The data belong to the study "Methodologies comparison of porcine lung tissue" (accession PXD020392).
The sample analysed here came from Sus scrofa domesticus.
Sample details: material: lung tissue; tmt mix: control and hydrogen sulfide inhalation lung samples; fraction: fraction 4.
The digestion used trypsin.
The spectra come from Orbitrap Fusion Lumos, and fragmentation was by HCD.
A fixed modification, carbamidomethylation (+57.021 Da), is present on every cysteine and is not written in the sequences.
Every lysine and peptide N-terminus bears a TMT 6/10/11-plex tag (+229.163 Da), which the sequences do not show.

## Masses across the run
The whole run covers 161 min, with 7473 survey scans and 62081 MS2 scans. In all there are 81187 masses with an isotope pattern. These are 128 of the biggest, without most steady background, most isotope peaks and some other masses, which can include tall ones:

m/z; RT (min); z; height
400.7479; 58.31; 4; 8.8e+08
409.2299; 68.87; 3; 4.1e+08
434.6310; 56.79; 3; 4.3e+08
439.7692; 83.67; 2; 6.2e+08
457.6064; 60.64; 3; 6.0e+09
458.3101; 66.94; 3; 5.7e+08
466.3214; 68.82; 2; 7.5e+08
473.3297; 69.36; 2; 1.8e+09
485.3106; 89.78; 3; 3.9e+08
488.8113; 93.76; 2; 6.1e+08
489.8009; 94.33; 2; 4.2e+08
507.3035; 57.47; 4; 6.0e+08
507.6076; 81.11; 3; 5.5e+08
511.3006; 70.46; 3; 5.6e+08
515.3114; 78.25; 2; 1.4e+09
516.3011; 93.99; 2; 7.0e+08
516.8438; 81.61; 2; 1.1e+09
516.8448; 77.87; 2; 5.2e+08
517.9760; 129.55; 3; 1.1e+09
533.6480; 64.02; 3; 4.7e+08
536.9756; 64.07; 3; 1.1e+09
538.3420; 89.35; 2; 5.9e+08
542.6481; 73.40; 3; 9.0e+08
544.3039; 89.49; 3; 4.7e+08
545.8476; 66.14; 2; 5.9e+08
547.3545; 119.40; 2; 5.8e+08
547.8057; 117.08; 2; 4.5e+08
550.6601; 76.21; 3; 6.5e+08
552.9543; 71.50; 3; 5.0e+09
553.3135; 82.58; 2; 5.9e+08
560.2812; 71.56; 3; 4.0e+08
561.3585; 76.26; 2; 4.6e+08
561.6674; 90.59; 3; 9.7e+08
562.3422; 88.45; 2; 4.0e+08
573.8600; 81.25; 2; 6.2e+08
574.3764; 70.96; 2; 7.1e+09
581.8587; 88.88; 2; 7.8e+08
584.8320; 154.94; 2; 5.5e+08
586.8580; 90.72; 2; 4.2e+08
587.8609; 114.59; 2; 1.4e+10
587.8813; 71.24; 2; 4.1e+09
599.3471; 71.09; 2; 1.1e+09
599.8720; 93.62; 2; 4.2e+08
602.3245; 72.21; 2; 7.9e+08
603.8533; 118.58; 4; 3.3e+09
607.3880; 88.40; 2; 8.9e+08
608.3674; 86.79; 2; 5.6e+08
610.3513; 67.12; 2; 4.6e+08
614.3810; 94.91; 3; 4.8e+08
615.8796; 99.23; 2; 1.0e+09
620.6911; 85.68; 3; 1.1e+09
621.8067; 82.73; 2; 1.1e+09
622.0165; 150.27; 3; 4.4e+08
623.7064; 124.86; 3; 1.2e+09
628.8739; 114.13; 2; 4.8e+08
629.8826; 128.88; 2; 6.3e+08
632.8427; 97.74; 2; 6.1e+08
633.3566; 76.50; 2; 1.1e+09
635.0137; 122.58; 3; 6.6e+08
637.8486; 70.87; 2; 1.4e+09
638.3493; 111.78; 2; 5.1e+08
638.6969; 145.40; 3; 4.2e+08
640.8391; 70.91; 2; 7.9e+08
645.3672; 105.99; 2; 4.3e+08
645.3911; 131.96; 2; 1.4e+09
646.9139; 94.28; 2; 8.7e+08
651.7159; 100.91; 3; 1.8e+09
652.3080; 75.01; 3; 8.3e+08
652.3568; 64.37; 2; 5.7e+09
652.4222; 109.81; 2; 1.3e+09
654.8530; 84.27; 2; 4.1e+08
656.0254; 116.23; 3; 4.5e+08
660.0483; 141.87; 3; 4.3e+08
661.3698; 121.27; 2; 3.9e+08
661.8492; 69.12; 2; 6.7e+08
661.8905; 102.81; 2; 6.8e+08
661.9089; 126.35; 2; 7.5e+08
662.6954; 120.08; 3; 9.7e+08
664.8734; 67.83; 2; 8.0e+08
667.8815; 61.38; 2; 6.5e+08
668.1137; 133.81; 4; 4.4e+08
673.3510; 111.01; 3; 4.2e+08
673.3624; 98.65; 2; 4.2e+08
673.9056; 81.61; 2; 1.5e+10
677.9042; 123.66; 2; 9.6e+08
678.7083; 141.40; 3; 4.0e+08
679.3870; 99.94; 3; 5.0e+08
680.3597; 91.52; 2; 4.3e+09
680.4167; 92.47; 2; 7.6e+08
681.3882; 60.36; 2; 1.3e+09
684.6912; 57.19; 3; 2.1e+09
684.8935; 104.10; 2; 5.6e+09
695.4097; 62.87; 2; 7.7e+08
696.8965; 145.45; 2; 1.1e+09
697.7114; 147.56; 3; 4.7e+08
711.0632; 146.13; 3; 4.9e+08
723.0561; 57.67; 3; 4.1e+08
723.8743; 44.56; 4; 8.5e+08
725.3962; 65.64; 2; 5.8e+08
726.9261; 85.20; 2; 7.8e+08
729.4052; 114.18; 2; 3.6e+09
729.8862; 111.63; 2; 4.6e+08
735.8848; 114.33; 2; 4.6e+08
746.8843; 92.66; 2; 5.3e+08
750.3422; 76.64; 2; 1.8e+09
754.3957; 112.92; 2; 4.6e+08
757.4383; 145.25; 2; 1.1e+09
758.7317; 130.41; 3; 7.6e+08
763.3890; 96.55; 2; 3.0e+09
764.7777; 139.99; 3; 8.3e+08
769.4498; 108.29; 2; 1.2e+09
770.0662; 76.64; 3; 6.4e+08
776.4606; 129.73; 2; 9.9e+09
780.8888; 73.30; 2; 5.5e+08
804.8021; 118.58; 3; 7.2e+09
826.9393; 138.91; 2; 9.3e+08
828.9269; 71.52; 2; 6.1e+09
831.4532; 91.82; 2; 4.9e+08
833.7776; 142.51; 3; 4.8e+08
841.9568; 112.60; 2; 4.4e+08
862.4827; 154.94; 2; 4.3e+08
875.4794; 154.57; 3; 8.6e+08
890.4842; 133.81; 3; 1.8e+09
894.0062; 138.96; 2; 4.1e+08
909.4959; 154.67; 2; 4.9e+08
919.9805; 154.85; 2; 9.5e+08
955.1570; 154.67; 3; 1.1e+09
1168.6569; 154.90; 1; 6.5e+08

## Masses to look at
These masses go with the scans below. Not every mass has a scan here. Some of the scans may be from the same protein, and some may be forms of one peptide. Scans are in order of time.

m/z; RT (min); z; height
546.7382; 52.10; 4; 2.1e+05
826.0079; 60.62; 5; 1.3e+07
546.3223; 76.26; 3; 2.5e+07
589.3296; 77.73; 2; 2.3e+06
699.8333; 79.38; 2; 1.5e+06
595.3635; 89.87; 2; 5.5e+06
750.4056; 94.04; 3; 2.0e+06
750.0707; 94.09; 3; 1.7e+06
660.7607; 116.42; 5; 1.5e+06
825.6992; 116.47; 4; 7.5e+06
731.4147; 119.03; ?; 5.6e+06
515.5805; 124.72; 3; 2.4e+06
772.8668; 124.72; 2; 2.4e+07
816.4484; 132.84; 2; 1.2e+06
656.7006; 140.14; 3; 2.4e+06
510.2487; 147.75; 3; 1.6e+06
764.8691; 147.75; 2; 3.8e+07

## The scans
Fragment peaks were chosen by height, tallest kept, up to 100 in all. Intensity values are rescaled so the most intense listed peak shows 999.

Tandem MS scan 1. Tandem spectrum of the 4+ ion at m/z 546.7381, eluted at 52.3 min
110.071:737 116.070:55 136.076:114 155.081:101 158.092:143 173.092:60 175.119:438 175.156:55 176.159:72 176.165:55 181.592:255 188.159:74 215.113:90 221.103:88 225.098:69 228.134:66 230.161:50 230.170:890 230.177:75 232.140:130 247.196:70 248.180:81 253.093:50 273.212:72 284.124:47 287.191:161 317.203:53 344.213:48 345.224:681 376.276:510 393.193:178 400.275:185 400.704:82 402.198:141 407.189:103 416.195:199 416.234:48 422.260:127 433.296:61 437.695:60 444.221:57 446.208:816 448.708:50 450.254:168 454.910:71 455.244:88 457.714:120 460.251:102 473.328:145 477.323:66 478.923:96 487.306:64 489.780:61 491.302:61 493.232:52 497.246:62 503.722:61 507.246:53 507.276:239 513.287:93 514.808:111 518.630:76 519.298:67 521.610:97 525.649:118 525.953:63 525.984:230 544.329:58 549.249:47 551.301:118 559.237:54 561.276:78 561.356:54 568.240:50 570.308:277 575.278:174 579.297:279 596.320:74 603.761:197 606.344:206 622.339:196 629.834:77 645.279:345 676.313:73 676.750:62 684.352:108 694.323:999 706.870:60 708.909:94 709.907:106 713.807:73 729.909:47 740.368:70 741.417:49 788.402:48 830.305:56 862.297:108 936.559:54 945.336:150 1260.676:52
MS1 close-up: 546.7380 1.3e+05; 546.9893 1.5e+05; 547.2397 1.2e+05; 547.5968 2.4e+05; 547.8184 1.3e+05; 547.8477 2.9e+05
Suggested sequence: GYEDHM(ox)AEDCRDDIGR - confident, 99%
From: ELAV-like protein (ELAVL1, A0A8D1MVT4)
What each peak is: 110.07 immonium H; 136.08 immonium Y; 158.09 y_1-NH3; 175.12 y_1; 215.11 y_2-NH3; 225.10 int(DH-CO); 230.17 intact tag; 232.14 y_2; 253.09 int(DH); 287.19 b_1; 345.22 y_3; 407.19 b_5-H2O^2; 416.20 b_5^2; 422.26 a_2; 437.70 y_7-NH3^2; 446.21 y_7^2; 450.25 b_2; 460.25 y_4; 503.72 y_8^2; 551.30 a_3; 559.24 y_9-H2O^2; 568.24 y_9^2; 575.28 y_5; 579.30 b_3; 603.76 y_10^2; 676.31 b_4-H2O; 694.32 b_4

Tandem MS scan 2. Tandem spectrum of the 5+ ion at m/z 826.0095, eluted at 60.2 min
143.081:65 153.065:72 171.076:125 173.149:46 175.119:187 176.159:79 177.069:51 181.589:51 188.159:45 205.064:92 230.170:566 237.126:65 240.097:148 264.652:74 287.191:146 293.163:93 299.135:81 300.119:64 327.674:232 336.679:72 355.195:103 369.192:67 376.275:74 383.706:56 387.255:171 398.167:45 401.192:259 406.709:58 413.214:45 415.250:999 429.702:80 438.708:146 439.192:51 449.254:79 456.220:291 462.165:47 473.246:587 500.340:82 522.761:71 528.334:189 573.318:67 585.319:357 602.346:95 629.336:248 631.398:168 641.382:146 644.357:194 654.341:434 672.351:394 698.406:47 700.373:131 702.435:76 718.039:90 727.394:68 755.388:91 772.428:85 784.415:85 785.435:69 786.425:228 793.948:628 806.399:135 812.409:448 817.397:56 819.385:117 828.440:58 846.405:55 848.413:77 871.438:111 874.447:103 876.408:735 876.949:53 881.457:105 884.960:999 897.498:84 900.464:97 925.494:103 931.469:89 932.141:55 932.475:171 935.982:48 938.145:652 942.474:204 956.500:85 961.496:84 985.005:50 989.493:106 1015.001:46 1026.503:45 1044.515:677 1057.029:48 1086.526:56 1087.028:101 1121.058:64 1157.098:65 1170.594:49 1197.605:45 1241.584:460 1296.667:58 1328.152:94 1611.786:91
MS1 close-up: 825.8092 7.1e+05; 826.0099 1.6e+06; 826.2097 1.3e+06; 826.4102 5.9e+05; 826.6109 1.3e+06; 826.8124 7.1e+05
Suggested sequence: unknown

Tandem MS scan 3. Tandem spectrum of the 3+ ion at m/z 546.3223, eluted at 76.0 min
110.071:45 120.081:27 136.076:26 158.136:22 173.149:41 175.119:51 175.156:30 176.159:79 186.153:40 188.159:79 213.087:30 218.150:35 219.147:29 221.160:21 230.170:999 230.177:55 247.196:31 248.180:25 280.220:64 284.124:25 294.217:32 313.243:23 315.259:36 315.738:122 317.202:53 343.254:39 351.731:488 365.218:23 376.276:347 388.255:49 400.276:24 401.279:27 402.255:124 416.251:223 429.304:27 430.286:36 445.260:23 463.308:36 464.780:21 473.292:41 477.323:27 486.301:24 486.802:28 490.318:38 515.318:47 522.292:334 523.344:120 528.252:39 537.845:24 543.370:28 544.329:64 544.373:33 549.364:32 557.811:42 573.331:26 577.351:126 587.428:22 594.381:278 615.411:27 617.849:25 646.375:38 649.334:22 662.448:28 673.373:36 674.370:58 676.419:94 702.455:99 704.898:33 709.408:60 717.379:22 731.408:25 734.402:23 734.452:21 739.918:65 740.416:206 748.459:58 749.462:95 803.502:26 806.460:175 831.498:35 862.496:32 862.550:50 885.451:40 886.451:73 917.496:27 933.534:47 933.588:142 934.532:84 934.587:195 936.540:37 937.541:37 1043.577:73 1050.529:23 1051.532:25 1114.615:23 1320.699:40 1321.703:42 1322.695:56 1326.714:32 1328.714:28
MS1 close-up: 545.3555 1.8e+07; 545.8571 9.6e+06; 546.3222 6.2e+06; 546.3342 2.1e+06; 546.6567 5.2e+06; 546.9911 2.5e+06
Suggested sequence: KDEPDAFK - confident, 99%
From: Prolyl 4-hydroxylase subunit alpha-1 (A0A8D0IID7)
What each peak is: 120.08 immonium F; 230.17 intact tag; 284.12 int(PDA); 294.22 b_1^2; 351.73 b_2^2; 376.28 y_1; 416.25 b_3^2; 464.78 b_4^2; 522.29 b_5^2; 523.34 y_2; 557.81 b_6^2; 577.35 y_3-NH3; 587.43 b_1; 594.38 y_3; 702.46 b_2; 709.41 y_4; 803.50 a_3; 806.46 y_5; 831.50 b_3; 917.50 y_6-H2O; 1043.58 b_5; 1050.53 y_7; 1051.53 y_7+i; 1114.62 b_6

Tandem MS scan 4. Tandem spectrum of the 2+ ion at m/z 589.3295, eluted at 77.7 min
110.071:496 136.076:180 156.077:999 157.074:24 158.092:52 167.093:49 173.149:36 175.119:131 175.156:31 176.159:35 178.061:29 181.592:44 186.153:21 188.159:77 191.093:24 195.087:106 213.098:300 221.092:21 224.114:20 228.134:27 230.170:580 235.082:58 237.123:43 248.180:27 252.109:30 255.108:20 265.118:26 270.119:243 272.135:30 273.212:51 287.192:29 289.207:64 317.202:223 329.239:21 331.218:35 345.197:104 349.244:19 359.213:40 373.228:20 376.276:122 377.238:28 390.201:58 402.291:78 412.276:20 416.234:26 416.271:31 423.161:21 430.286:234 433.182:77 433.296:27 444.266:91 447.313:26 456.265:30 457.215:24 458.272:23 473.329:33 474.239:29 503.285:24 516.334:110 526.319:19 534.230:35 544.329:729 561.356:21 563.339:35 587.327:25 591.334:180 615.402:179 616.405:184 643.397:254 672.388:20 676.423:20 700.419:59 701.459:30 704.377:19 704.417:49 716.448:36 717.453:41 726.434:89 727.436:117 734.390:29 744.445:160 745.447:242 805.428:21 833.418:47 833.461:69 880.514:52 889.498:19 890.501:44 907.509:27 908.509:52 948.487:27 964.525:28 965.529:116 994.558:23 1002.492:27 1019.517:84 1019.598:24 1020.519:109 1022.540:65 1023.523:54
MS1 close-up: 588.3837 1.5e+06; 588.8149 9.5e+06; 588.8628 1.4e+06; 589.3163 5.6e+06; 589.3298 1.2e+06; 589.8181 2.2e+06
Suggested sequence: DVFIQGNR - fairly confident, 90%
From: Ankyrin repeat domain-containing protein 27 (ANKRD27, A0A8D1VZG5)
What each peak is: 158.09 y_1-NH3; 175.12 y_1; 230.17 intact tag; 272.14 y_2-NH3; 317.20 a_1; 345.20 b_1; 416.27 a_2; 444.27 b_2; 457.22 y_4-NH3; 474.24 y_4; 563.34 a_3; 587.33 y_5; 591.33 b_3; 676.42 a_4; 704.42 b_4; 734.39 y_6; 833.46 y_7; 889.50 b_6

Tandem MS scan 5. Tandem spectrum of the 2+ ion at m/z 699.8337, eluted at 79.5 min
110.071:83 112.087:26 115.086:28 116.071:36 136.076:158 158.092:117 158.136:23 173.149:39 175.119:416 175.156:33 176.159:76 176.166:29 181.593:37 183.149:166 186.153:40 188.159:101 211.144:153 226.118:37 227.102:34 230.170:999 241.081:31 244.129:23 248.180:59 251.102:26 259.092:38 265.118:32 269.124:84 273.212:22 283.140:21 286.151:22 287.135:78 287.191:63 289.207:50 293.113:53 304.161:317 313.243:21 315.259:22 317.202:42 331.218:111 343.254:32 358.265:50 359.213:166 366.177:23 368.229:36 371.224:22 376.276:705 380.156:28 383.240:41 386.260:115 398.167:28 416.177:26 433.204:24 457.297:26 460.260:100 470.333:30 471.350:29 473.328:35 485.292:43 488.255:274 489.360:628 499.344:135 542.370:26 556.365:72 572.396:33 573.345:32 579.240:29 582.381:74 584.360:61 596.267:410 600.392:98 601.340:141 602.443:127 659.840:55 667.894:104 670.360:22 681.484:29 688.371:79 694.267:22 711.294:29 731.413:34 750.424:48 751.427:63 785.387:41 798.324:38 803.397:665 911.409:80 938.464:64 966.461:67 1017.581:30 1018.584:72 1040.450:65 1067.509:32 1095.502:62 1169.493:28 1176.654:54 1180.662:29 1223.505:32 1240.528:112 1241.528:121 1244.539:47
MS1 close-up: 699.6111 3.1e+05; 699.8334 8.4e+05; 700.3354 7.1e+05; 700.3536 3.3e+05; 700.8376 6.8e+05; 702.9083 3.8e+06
Suggested sequence: EELSDYEER - confident, 99%
From: Thyroid hormone receptor interactor 11 (TRIP11, A0A8D2BL36)
What each peak is: 112.09 immonium R-NH3; 136.08 immonium Y; 158.09 y_1-NH3; 175.12 y_1; 230.17 intact tag; 286.15 y_2-H2O; 287.14 y_2-NH3; 304.16 y_2; 331.22 a_1; 359.21 b_1; 416.18 y_3-NH3; 433.20 y_3; 460.26 a_2; 488.26 b_2; 573.35 a_3; 579.24 y_4-NH3; 596.27 y_4; 601.34 b_3; 670.36 b_4-H2O; 688.37 b_4; 694.27 y_5-NH3; 711.29 y_5; 785.39 b_5-H2O; 798.32 y_6; 803.40 b_5; 911.41 y_7; 938.46 a_6; 966.46 b_6; 1040.45 y_8; 1067.51 a_7; 1095.50 b_7

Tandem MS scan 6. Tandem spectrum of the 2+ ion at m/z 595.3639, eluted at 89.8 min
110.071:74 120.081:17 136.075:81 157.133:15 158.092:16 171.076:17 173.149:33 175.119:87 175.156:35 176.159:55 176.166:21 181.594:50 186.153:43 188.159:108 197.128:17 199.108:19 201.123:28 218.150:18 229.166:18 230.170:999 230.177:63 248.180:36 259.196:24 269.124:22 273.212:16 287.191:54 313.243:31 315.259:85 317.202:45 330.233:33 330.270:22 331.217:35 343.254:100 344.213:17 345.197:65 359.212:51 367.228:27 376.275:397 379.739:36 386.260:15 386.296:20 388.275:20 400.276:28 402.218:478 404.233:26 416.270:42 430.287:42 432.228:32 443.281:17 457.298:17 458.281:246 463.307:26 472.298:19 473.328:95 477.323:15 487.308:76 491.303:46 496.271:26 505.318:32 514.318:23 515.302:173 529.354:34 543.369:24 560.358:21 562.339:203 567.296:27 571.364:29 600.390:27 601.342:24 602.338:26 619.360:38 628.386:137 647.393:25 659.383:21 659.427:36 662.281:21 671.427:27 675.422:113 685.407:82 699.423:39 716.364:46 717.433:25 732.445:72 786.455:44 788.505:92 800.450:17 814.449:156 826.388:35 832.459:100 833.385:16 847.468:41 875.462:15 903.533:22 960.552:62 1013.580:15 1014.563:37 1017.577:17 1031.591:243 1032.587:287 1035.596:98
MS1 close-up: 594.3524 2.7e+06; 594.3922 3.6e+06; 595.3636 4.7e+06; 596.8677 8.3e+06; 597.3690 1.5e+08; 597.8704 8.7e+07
Suggested sequence: GDILGEK - leaning, 75%; alternatively GDLLGEK - doubtful, 20%
From: E3 ubiquitin-protein ligase listerin (LTN1, A0A8D0Q4X2)
What each peak is (first sequence): 230.17 intact tag; 259.20 a_1; 287.19 b_1; 376.28 y_1; 402.22 b_2; 487.31 a_3; 505.32 y_2; 515.30 b_3; 562.34 y_3; 600.39 a_4; 628.39 b_4; 675.42 y_4; 685.41 b_5; 786.46 a_6; 788.51 y_5; 814.45 b_6; 903.53 y_6

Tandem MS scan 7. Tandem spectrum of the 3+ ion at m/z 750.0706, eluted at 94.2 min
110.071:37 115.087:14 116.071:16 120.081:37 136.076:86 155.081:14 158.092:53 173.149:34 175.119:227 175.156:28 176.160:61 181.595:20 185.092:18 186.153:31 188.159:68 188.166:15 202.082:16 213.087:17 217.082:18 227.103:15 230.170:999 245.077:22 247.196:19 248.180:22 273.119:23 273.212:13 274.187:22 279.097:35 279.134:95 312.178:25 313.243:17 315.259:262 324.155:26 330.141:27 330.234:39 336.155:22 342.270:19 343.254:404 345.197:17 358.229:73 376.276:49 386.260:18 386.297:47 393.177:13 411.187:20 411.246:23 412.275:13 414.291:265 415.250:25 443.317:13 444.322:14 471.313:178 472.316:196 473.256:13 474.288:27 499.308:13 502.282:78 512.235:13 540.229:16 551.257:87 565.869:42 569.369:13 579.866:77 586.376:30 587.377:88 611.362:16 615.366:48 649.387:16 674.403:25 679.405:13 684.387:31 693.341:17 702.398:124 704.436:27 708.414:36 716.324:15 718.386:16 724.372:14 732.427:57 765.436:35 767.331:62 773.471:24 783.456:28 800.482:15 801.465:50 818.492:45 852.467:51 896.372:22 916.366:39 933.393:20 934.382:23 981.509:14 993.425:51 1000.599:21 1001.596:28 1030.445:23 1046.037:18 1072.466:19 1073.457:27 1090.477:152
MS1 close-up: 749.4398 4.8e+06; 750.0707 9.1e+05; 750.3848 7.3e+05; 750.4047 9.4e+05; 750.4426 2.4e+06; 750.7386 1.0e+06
Suggested sequence: QGSLSVKPPESEGFGDR - confident, 99%
From: Ankyrin repeat domain-containing protein 27 (ANKRD27, A0A8D1VZG5)
What each peak is: 120.08 immonium F; 158.09 y_1-NH3; 175.12 y_1; 230.17 intact tag; 273.12 y_2-NH3; 324.16 int(PPE); 330.14 y_3-NH3; 330.23 a_1; 358.23 b_1; 411.19 int(PPES); 415.25 b_2; 474.29 a_3; 502.28 b_3; 540.23 int(PPESE); 551.26 y_5; 579.87 b_7^2; 615.37 b_4; 674.40 a_5; 684.39 b_5-H2O; 702.40 b_5; 724.37 y_11^2; 767.33 y_7; 773.47 a_6; 783.46 b_6-H2O; 801.47 b_6; 896.37 y_8; 993.43 y_9; 1072.47 y_10-H2O; 1073.46 y_10-NH3; 1090.48 y_10

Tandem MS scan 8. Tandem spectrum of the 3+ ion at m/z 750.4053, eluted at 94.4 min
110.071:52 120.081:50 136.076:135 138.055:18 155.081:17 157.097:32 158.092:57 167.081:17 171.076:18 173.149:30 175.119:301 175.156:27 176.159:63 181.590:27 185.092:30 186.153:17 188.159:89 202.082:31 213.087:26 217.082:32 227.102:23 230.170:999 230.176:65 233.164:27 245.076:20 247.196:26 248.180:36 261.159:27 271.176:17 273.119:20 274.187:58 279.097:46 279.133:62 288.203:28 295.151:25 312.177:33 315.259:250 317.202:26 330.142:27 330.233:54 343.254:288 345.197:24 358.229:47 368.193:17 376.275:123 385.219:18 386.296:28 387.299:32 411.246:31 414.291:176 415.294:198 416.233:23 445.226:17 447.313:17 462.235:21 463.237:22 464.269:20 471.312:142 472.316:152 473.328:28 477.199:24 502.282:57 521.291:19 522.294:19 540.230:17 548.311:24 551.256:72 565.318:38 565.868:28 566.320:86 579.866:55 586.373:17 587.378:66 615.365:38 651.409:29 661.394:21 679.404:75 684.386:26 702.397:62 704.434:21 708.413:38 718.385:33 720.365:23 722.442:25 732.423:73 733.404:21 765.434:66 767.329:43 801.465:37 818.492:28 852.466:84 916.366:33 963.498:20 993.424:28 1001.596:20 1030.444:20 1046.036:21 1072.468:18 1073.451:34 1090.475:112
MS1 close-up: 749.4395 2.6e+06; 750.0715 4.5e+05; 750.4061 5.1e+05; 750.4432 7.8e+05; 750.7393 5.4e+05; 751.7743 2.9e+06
Suggested sequence: QGSLSVKPPESEGFGDR picked at isotope +1 - confident, 99%
From: Ankyrin repeat domain-containing protein 27 (ANKRD27, A0A8D1VZG5)
What each peak is: 120.08 immonium F; 158.09 y_1-NH3; 175.12 y_1; 230.17 intact tag; 273.12 y_2-NH3; 330.14 y_3-NH3; 330.23 a_1; 358.23 b_1; 502.28 b_3; 540.23 int(PPESE); 551.26 y_5; 579.87 b_7^2; 615.37 b_4; 684.39 b_5-H2O; 702.40 b_5; 767.33 y_7; 801.47 b_6; 993.42 y_9; 1072.47 y_10-H2O; 1073.45 y_10-NH3; 1090.48 y_10

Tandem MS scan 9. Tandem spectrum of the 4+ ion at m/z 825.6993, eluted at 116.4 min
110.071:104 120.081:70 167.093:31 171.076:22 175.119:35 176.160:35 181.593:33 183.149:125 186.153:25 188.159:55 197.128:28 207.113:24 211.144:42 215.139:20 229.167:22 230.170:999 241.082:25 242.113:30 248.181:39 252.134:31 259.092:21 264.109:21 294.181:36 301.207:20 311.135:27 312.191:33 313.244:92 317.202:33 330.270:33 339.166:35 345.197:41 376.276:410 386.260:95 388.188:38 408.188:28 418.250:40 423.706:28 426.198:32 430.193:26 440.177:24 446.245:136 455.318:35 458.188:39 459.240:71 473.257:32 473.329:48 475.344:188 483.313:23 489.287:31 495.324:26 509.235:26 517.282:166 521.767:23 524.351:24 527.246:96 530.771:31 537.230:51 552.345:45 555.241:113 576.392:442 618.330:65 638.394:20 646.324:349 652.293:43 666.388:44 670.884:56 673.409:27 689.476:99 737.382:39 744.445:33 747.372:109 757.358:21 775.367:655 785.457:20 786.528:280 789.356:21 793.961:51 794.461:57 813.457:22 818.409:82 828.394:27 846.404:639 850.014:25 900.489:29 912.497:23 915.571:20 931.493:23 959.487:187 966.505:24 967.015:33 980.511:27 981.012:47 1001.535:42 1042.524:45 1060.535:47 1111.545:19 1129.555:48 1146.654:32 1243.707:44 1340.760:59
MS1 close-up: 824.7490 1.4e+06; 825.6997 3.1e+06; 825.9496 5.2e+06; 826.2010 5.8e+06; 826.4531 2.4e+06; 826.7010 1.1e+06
Suggested sequence: SEAEEAITSFNGHKPPGSSEPITVK - confident, 99%
From: ELAV-like protein (ELAVL1, A0A8D1MVT4)
What each peak is: 110.07 immonium H; 120.08 immonium F; 183.15 int(PI-CO); 197.13 int(IT-H2O); 211.14 int(PI); 215.14 int(IT); 230.17 intact tag; 241.08 int(EE-H2O); 242.11 int(PGS); 252.13 int(PPG); 259.09 int(EE); 294.18 int(PIT-H2O); 312.19 int(PIT); 317.20 b_1; 339.17 int(PPGS); 376.28 y_1; 418.25 a_2; 426.20 int(PPGSS); 446.25 b_2; 455.32 int(KP); 458.19 int(PGSSE); 475.34 y_2; 489.29 a_3; 495.32 int(HK); 517.28 b_3; 552.35 int(GHK); 555.24 int(PPGSSE); 576.39 y_3; 618.33 a_4; 646.32 b_4; 666.39 int(NGHK); 670.88 y_11^2; 689.48 y_4; 747.37 a_5; 757.36 b_5-H2O; 775.37 b_5; 786.53 y_5; 818.41 a_6; 828.39 b_6-H2O; 846.40 b_6; 915.57 y_6; 931.49 a_7; 959.49 b_7; 980.51 b_14^2; 981.01 b_14^2+i; 1042.52 b_8-H2O; 1060.54 b_8; 1129.56 b_9-H2O; 1146.65 y_9; 1243.71 y_10; 1340.76 y_11

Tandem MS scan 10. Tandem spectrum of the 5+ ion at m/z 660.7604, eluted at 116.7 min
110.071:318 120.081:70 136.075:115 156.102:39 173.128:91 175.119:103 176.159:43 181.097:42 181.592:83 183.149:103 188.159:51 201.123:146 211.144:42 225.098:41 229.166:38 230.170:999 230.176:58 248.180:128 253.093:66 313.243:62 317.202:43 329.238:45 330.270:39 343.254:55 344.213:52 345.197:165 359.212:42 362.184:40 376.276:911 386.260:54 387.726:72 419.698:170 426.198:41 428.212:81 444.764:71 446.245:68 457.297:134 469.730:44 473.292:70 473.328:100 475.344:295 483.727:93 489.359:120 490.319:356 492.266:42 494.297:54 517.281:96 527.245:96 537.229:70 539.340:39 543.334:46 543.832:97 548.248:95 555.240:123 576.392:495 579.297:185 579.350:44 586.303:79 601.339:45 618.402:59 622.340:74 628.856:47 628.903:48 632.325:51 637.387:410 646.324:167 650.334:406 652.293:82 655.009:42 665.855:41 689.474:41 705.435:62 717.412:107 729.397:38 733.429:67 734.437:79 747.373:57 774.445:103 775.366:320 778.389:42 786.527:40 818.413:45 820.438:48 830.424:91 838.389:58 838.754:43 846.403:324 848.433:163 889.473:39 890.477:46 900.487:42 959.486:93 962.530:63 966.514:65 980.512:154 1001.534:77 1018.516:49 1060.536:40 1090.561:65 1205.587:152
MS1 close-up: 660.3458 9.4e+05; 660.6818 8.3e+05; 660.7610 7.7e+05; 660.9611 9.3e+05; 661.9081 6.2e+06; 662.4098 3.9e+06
Same neutral mass as scan 9, at another charge and at about the same time. The peaks in common include that scan's b_7, b_8, b_14^2, y_1, y_2, y_3, y_4 and y_5.
Suggested sequence: SEAEEAITSFNGHKPPGSSEPITVK - confident, 99%
From: ELAV-like protein (ELAVL1, A0A8D1MVT4)
What each peak is: 110.07 immonium H; 120.08 immonium F; 230.17 intact tag; 317.20 b_1; 376.28 y_1; 426.20 int(PPGSS); 446.25 b_2; 475.34 y_2; 517.28 b_3; 555.24 int(PPGSSE); 576.39 y_3; 646.32 b_4; 689.47 y_4; 747.37 a_5; 775.37 b_5; 786.53 y_5; 818.41 a_6; 838.75 b_20^3; 846.40 b_6; 959.49 b_7; 980.51 b_14^2; 1060.54 b_8
Likely interfering peptide: DFSAPTLEDHFNK (3+, m/z 660.35): 490.32 y_2; 492.27 b_2; 579.30 b_3; 637.39 y_3; 650.33 b_4; 774.45 y_4; 848.43 b_6; 889.47 y_5; 1018.52 y_6; 1090.56 b_8; 1205.59 b_9

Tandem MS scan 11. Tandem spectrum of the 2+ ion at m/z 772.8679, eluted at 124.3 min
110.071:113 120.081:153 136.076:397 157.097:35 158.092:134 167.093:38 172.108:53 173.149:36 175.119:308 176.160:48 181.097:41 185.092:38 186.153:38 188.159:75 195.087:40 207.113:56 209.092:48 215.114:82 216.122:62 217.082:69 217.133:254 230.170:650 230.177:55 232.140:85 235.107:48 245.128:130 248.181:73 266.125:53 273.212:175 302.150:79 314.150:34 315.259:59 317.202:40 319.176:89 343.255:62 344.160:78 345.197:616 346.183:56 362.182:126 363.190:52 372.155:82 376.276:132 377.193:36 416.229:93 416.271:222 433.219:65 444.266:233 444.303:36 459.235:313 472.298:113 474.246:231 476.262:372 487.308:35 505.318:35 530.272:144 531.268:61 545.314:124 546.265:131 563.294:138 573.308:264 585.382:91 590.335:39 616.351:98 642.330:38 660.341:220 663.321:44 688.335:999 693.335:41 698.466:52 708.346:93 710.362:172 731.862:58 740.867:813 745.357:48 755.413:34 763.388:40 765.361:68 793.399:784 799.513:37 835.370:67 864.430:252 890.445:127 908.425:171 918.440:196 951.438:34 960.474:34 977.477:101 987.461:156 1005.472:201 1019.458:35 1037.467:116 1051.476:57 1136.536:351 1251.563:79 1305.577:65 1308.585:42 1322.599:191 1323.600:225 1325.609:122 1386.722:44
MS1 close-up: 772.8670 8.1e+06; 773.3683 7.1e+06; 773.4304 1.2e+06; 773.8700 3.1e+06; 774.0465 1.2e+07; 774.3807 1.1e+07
Suggested sequence: DVEDM(ox)FSPFGR - confident, 99%
From: ELAV-like protein (ELAVL1, A0A8D1MVT4)
What each peak is: 120.08 immonium F; 158.09 y_1-NH3; 175.12 y_1; 215.11 y_2-NH3; 230.17 intact tag; 232.14 y_2; 302.15 int(PFG); 317.20 a_1; 345.20 b_1; 362.18 y_3-NH3; 416.27 a_2; 444.27 b_2; 459.24 y_4-NH3; 476.26 y_4; 545.31 a_3; 546.27 y_5-NH3; 563.29 y_5; 573.31 b_3; 660.34 a_4; 688.34 b_4; 693.34 y_6-NH3; 710.36 y_6; 740.87 p-CH4SO^2; 793.40 y_7-CH4SO; 835.37 b_5; 908.43 y_8-CH4SO; 918.44 b_6-CH4SO; 1005.47 b_7-CH4SO; 1037.47 y_9-CH4SO; 1136.54 y_10-CH4SO

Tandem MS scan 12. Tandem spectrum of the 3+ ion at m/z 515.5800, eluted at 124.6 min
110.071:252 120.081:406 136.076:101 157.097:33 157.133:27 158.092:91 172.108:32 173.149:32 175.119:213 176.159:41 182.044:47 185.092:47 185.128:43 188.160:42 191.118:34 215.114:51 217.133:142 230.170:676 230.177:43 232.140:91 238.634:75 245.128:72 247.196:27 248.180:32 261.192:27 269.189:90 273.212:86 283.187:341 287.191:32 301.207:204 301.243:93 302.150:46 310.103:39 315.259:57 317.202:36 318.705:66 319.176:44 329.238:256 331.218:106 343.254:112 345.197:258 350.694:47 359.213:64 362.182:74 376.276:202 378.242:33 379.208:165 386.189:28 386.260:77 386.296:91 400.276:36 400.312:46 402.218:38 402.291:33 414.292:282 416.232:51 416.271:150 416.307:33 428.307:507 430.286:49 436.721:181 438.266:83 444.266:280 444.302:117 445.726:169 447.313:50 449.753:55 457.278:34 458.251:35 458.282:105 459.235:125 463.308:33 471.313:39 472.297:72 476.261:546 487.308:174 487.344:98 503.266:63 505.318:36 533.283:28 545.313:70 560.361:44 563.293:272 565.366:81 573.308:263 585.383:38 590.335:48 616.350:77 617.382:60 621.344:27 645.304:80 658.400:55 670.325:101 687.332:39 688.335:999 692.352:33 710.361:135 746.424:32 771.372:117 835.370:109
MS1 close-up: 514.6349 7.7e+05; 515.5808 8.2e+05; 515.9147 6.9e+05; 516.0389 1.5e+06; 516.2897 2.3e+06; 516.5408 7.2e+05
The same neutral mass as scan 11, at another charge and at about the same time. Recurring here: scan 11's b_3, b_4, b_5, y_1, y_2, y_4, y_5 and y_6.
Suggested sequence: DVEDM(ox)FSPFGR - confident, 99%
From: ELAV-like protein (ELAVL1, A0A8D1MVT4)
What each peak is: 120.08 immonium F; 158.09 y_1-NH3; 175.12 y_1; 215.11 y_2-NH3; 230.17 intact tag; 232.14 y_2; 238.63 y_4^2; 302.15 int(PFG); 317.20 a_1; 345.20 b_1; 362.18 y_3-NH3; 379.21 y_3; 416.27 a_2; 444.27 b_2; 458.25 y_4-H2O; 459.24 y_4-NH3; 476.26 y_4; 545.31 a_3; 563.29 y_5; 573.31 b_3; 670.33 b_4-H2O; 688.34 b_4; 692.35 y_6-H2O; 710.36 y_6; 771.37 b_5-CH4SO; 835.37 b_5

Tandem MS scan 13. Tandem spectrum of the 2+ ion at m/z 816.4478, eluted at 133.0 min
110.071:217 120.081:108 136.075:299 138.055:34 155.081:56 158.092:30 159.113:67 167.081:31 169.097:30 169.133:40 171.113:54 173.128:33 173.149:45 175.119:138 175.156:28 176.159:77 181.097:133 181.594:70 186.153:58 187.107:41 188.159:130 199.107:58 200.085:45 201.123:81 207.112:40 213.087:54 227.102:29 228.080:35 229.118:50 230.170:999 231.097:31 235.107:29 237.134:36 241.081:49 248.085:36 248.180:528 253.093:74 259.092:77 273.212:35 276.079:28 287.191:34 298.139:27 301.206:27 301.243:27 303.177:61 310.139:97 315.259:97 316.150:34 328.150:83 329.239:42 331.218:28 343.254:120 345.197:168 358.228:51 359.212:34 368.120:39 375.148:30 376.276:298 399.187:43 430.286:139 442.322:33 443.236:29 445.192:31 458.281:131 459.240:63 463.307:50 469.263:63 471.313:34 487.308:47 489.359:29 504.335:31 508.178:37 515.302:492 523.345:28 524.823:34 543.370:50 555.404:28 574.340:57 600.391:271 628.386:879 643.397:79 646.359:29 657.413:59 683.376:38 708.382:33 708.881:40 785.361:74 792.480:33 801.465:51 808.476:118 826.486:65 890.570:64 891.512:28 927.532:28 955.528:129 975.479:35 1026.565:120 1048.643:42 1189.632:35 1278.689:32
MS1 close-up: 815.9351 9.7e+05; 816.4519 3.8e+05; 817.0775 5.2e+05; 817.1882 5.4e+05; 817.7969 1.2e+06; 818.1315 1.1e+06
Suggested sequence: LSLNYECFK - leaning, 80%; alternatively something else - doubtful, 20%
From: E3 ubiquitin-protein ligase listerin (LTN1, A0A8D0Q4X2), if the peptide is right
What each peak is: 120.08 immonium F; 136.08 immonium Y; 230.17 intact tag; 315.26 a_1; 343.25 b_1; 376.28 y_1; 430.29 b_2; 523.35 y_2; 543.37 b_3; 657.41 b_4; 683.38 y_3; 975.48 y_5

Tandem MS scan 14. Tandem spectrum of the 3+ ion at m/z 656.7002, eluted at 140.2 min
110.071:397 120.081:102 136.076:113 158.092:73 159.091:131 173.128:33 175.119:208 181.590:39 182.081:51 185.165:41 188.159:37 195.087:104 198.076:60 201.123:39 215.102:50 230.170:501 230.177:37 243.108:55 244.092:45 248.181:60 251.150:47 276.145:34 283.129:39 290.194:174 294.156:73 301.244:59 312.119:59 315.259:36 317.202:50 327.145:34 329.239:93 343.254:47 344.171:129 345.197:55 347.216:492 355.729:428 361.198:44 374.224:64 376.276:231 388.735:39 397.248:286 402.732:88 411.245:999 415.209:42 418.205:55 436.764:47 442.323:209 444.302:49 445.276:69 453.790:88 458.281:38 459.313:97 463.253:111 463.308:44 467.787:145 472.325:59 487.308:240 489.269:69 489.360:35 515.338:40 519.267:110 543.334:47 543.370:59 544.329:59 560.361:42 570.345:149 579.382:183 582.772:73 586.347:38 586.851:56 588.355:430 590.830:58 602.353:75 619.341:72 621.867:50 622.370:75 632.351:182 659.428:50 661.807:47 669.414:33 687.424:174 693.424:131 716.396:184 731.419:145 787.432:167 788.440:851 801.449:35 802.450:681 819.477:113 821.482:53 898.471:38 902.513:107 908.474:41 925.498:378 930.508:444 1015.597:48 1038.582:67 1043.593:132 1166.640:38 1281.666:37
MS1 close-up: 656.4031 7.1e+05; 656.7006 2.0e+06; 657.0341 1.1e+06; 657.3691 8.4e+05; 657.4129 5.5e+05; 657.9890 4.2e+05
Suggested sequence: SGLTVDQLHGVLSAWR - confident, 99%
From: Telomerase protein component 1 (TEP1, A0A8D0WVL1)
What each peak is: 110.07 immonium H; 158.09 y_1-NH3; 159.09 immonium W; 173.13 int(TV-CO); 175.12 y_1; 195.09 int(HG); 201.12 int(TV); 215.10 int(VD); 230.17 intact tag; 244.09 int(DQ); 251.15 int(LH); 294.16 int(HGV); 317.20 b_1; 344.17 y_2-NH3; 361.20 y_2; 374.22 b_2; 415.21 y_3-NH3; 459.31 a_3; 463.25 y_8^2; 487.31 b_3; 519.27 y_4; 560.36 a_4; 570.35 b_4-H2O; 588.36 b_4; 590.83 b_9^2; 619.34 b_10^2; 632.35 y_5; 659.43 a_5; 669.41 b_5-H2O; 687.42 b_5; 731.42 y_6; 788.44 y_7; 802.45 b_6; 902.51 a_7; 908.47 y_8-NH3; 925.50 y_8; 930.51 b_7; 1015.60 a_8; 1038.58 y_9; 1043.59 b_8; 1166.64 y_10; 1281.67 y_11

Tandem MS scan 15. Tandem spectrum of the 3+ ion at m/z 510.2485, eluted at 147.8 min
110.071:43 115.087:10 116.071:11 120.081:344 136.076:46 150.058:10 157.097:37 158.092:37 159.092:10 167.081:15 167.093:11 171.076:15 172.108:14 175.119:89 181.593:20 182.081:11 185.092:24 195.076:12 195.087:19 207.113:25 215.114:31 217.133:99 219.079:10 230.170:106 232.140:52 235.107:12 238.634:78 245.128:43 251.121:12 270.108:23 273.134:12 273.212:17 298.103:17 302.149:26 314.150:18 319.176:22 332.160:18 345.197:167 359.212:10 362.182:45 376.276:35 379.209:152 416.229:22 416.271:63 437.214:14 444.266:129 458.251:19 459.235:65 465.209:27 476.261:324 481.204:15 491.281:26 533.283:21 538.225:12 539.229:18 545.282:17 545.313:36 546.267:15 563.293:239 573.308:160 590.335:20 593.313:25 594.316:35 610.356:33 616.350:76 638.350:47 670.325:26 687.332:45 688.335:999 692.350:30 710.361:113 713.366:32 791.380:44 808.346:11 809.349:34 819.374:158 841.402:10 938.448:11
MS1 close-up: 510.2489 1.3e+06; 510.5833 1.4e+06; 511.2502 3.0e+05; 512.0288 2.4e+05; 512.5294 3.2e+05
Relative to scan 12, this peptide measures about 15.99 Da lighter. Recurring here: that scan's b_4, y_1, y_2, y_3, y_4, y_4^2, y_5 and y_6. Moved by the same mass: that scan's b_5 to 819.37.
Suggested sequence: DVEDMFSPFGR - confident, 99%
From: ELAV-like protein (ELAVL1, A0A8D1MVT4)
What each peak is: 120.08 immonium F; 157.10 int(SP-CO); 158.09 y_1-NH3; 167.08 int(SP-H2O); 175.12 y_1; 181.59 y_3-NH3^2; 185.09 int(SP); 207.11 int(FS-CO); 215.11 y_2-NH3; 217.13 int(PF-CO); 230.17 intact tag; 232.14 y_2; 235.11 int(FS); 238.63 y_4^2; 245.13 int(PF); 302.15 int(PFG); 314.15 int(FSP-H2O); 332.16 int(FSP); 345.20 b_1; 362.18 y_3-NH3; 379.21 y_3; 416.27 a_2; 444.27 b_2; 458.25 y_4-H2O; 459.24 y_4-NH3; 476.26 y_4; 545.28 y_5-H2O; 545.31 a_3; 546.27 y_5-NH3; 563.29 y_5; 573.31 b_3; 670.33 b_4-H2O; 688.34 b_4; 692.35 y_6-H2O; 710.36 y_6; 791.38 a_5; 819.37 b_5; 841.40 y_7

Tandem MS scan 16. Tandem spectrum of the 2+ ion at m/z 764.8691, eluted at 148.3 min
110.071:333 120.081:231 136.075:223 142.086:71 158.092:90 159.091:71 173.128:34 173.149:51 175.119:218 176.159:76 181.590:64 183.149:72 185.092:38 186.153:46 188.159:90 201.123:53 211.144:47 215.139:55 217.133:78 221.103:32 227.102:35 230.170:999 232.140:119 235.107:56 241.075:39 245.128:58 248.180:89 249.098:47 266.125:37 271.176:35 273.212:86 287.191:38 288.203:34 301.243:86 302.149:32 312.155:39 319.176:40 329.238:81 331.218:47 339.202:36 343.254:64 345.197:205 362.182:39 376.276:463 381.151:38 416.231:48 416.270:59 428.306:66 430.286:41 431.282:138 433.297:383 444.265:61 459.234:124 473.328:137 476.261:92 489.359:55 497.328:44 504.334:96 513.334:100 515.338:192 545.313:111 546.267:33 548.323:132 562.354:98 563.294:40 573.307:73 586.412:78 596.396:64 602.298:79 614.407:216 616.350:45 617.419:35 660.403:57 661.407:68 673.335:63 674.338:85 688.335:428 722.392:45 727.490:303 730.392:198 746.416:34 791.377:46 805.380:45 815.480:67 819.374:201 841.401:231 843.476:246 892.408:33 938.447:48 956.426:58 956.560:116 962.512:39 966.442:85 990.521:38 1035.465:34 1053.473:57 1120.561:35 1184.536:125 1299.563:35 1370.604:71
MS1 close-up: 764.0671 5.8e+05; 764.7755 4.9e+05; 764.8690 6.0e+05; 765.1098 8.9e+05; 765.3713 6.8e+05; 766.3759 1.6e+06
Same neutral mass as scan 15, in a different charge state and at about the same time. Recurring here: that scan's b_3, b_4, b_5, y_1, y_2, y_4, y_5 and y_7.
Suggested sequence: DVEDMFSPFGR - confident, 99%
From: ELAV-like protein (ELAVL1, A0A8D1MVT4)
What each peak is: 120.08 immonium F; 158.09 y_1-NH3; 175.12 y_1; 230.17 intact tag; 232.14 y_2; 302.15 int(PFG); 345.20 b_1; 362.18 y_3-NH3; 416.27 a_2; 444.27 b_2; 459.23 y_4-NH3; 476.26 y_4; 545.31 a_3; 546.27 y_5-NH3; 563.29 y_5; 573.31 b_3; 688.34 b_4; 791.38 a_5; 819.37 b_5; 841.40 y_7; 938.45 a_6; 956.43 y_8; 966.44 b_6; 1035.47 b_7-H2O; 1053.47 b_7; 1184.54 y_10
Likely interfering peptide: GEADAMSLDGGYIYIAGK (3+, m/z 763.73): 376.28 y_1; 416.23 b_2; 433.30 y_2; 504.33 y_3; 602.30 b_4; 617.42 y_4; 673.34 b_5

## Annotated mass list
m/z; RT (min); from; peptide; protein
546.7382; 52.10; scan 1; GYEDHM(ox)AEDCRDDIGR; ELAVL1
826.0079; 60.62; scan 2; unassigned; -
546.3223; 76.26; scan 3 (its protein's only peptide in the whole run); KDEPDAFK; Prolyl 4-hydroxylase subunit alpha-1 (A0A8D0IID7) (rests on one peptide)
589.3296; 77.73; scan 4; DVFIQGNR; ANKRD27
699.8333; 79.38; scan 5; EELSDYEER; TRIP11
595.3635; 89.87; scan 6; GDILGEK (I or L uncertain); LTN1
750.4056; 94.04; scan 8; QGSLSVKPPESEGFGDR picked at isotope +1; ANKRD27
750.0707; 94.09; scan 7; QGSLSVKPPESEGFGDR; ANKRD27
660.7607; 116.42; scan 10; SEAEEAITSFNGHKPPGSSEPITVK; ELAVL1
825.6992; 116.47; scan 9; SEAEEAITSFNGHKPPGSSEPITVK; ELAVL1
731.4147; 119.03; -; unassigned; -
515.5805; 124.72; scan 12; DVEDM(ox)FSPFGR; ELAVL1
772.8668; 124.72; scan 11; DVEDM(ox)FSPFGR; ELAVL1
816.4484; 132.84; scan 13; LSLNYECFK (uncertain); LTN1, if the peptide is right
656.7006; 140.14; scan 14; SGLTVDQLHGVLSAWR; TEP1
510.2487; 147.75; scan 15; DVEDMFSPFGR; ELAVL1
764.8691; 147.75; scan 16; DVEDMFSPFGR; ELAVL1

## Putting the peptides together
- Scans 1, 9, 10, 11, 12, 15 and 16: 3 peptides of ELAV-like protein (ELAVL1, A0A8D1MVT4). These scans cover residues 4-19, 121-131 and 158-182 of its 326 residues.
- Scans 4, 7 and 8: 2 peptides of Ankyrin repeat domain-containing protein 27 (ANKRD27, A0A8D1VZG5). These scans cover residues 95-102 and 387-403 of its 1083 residues.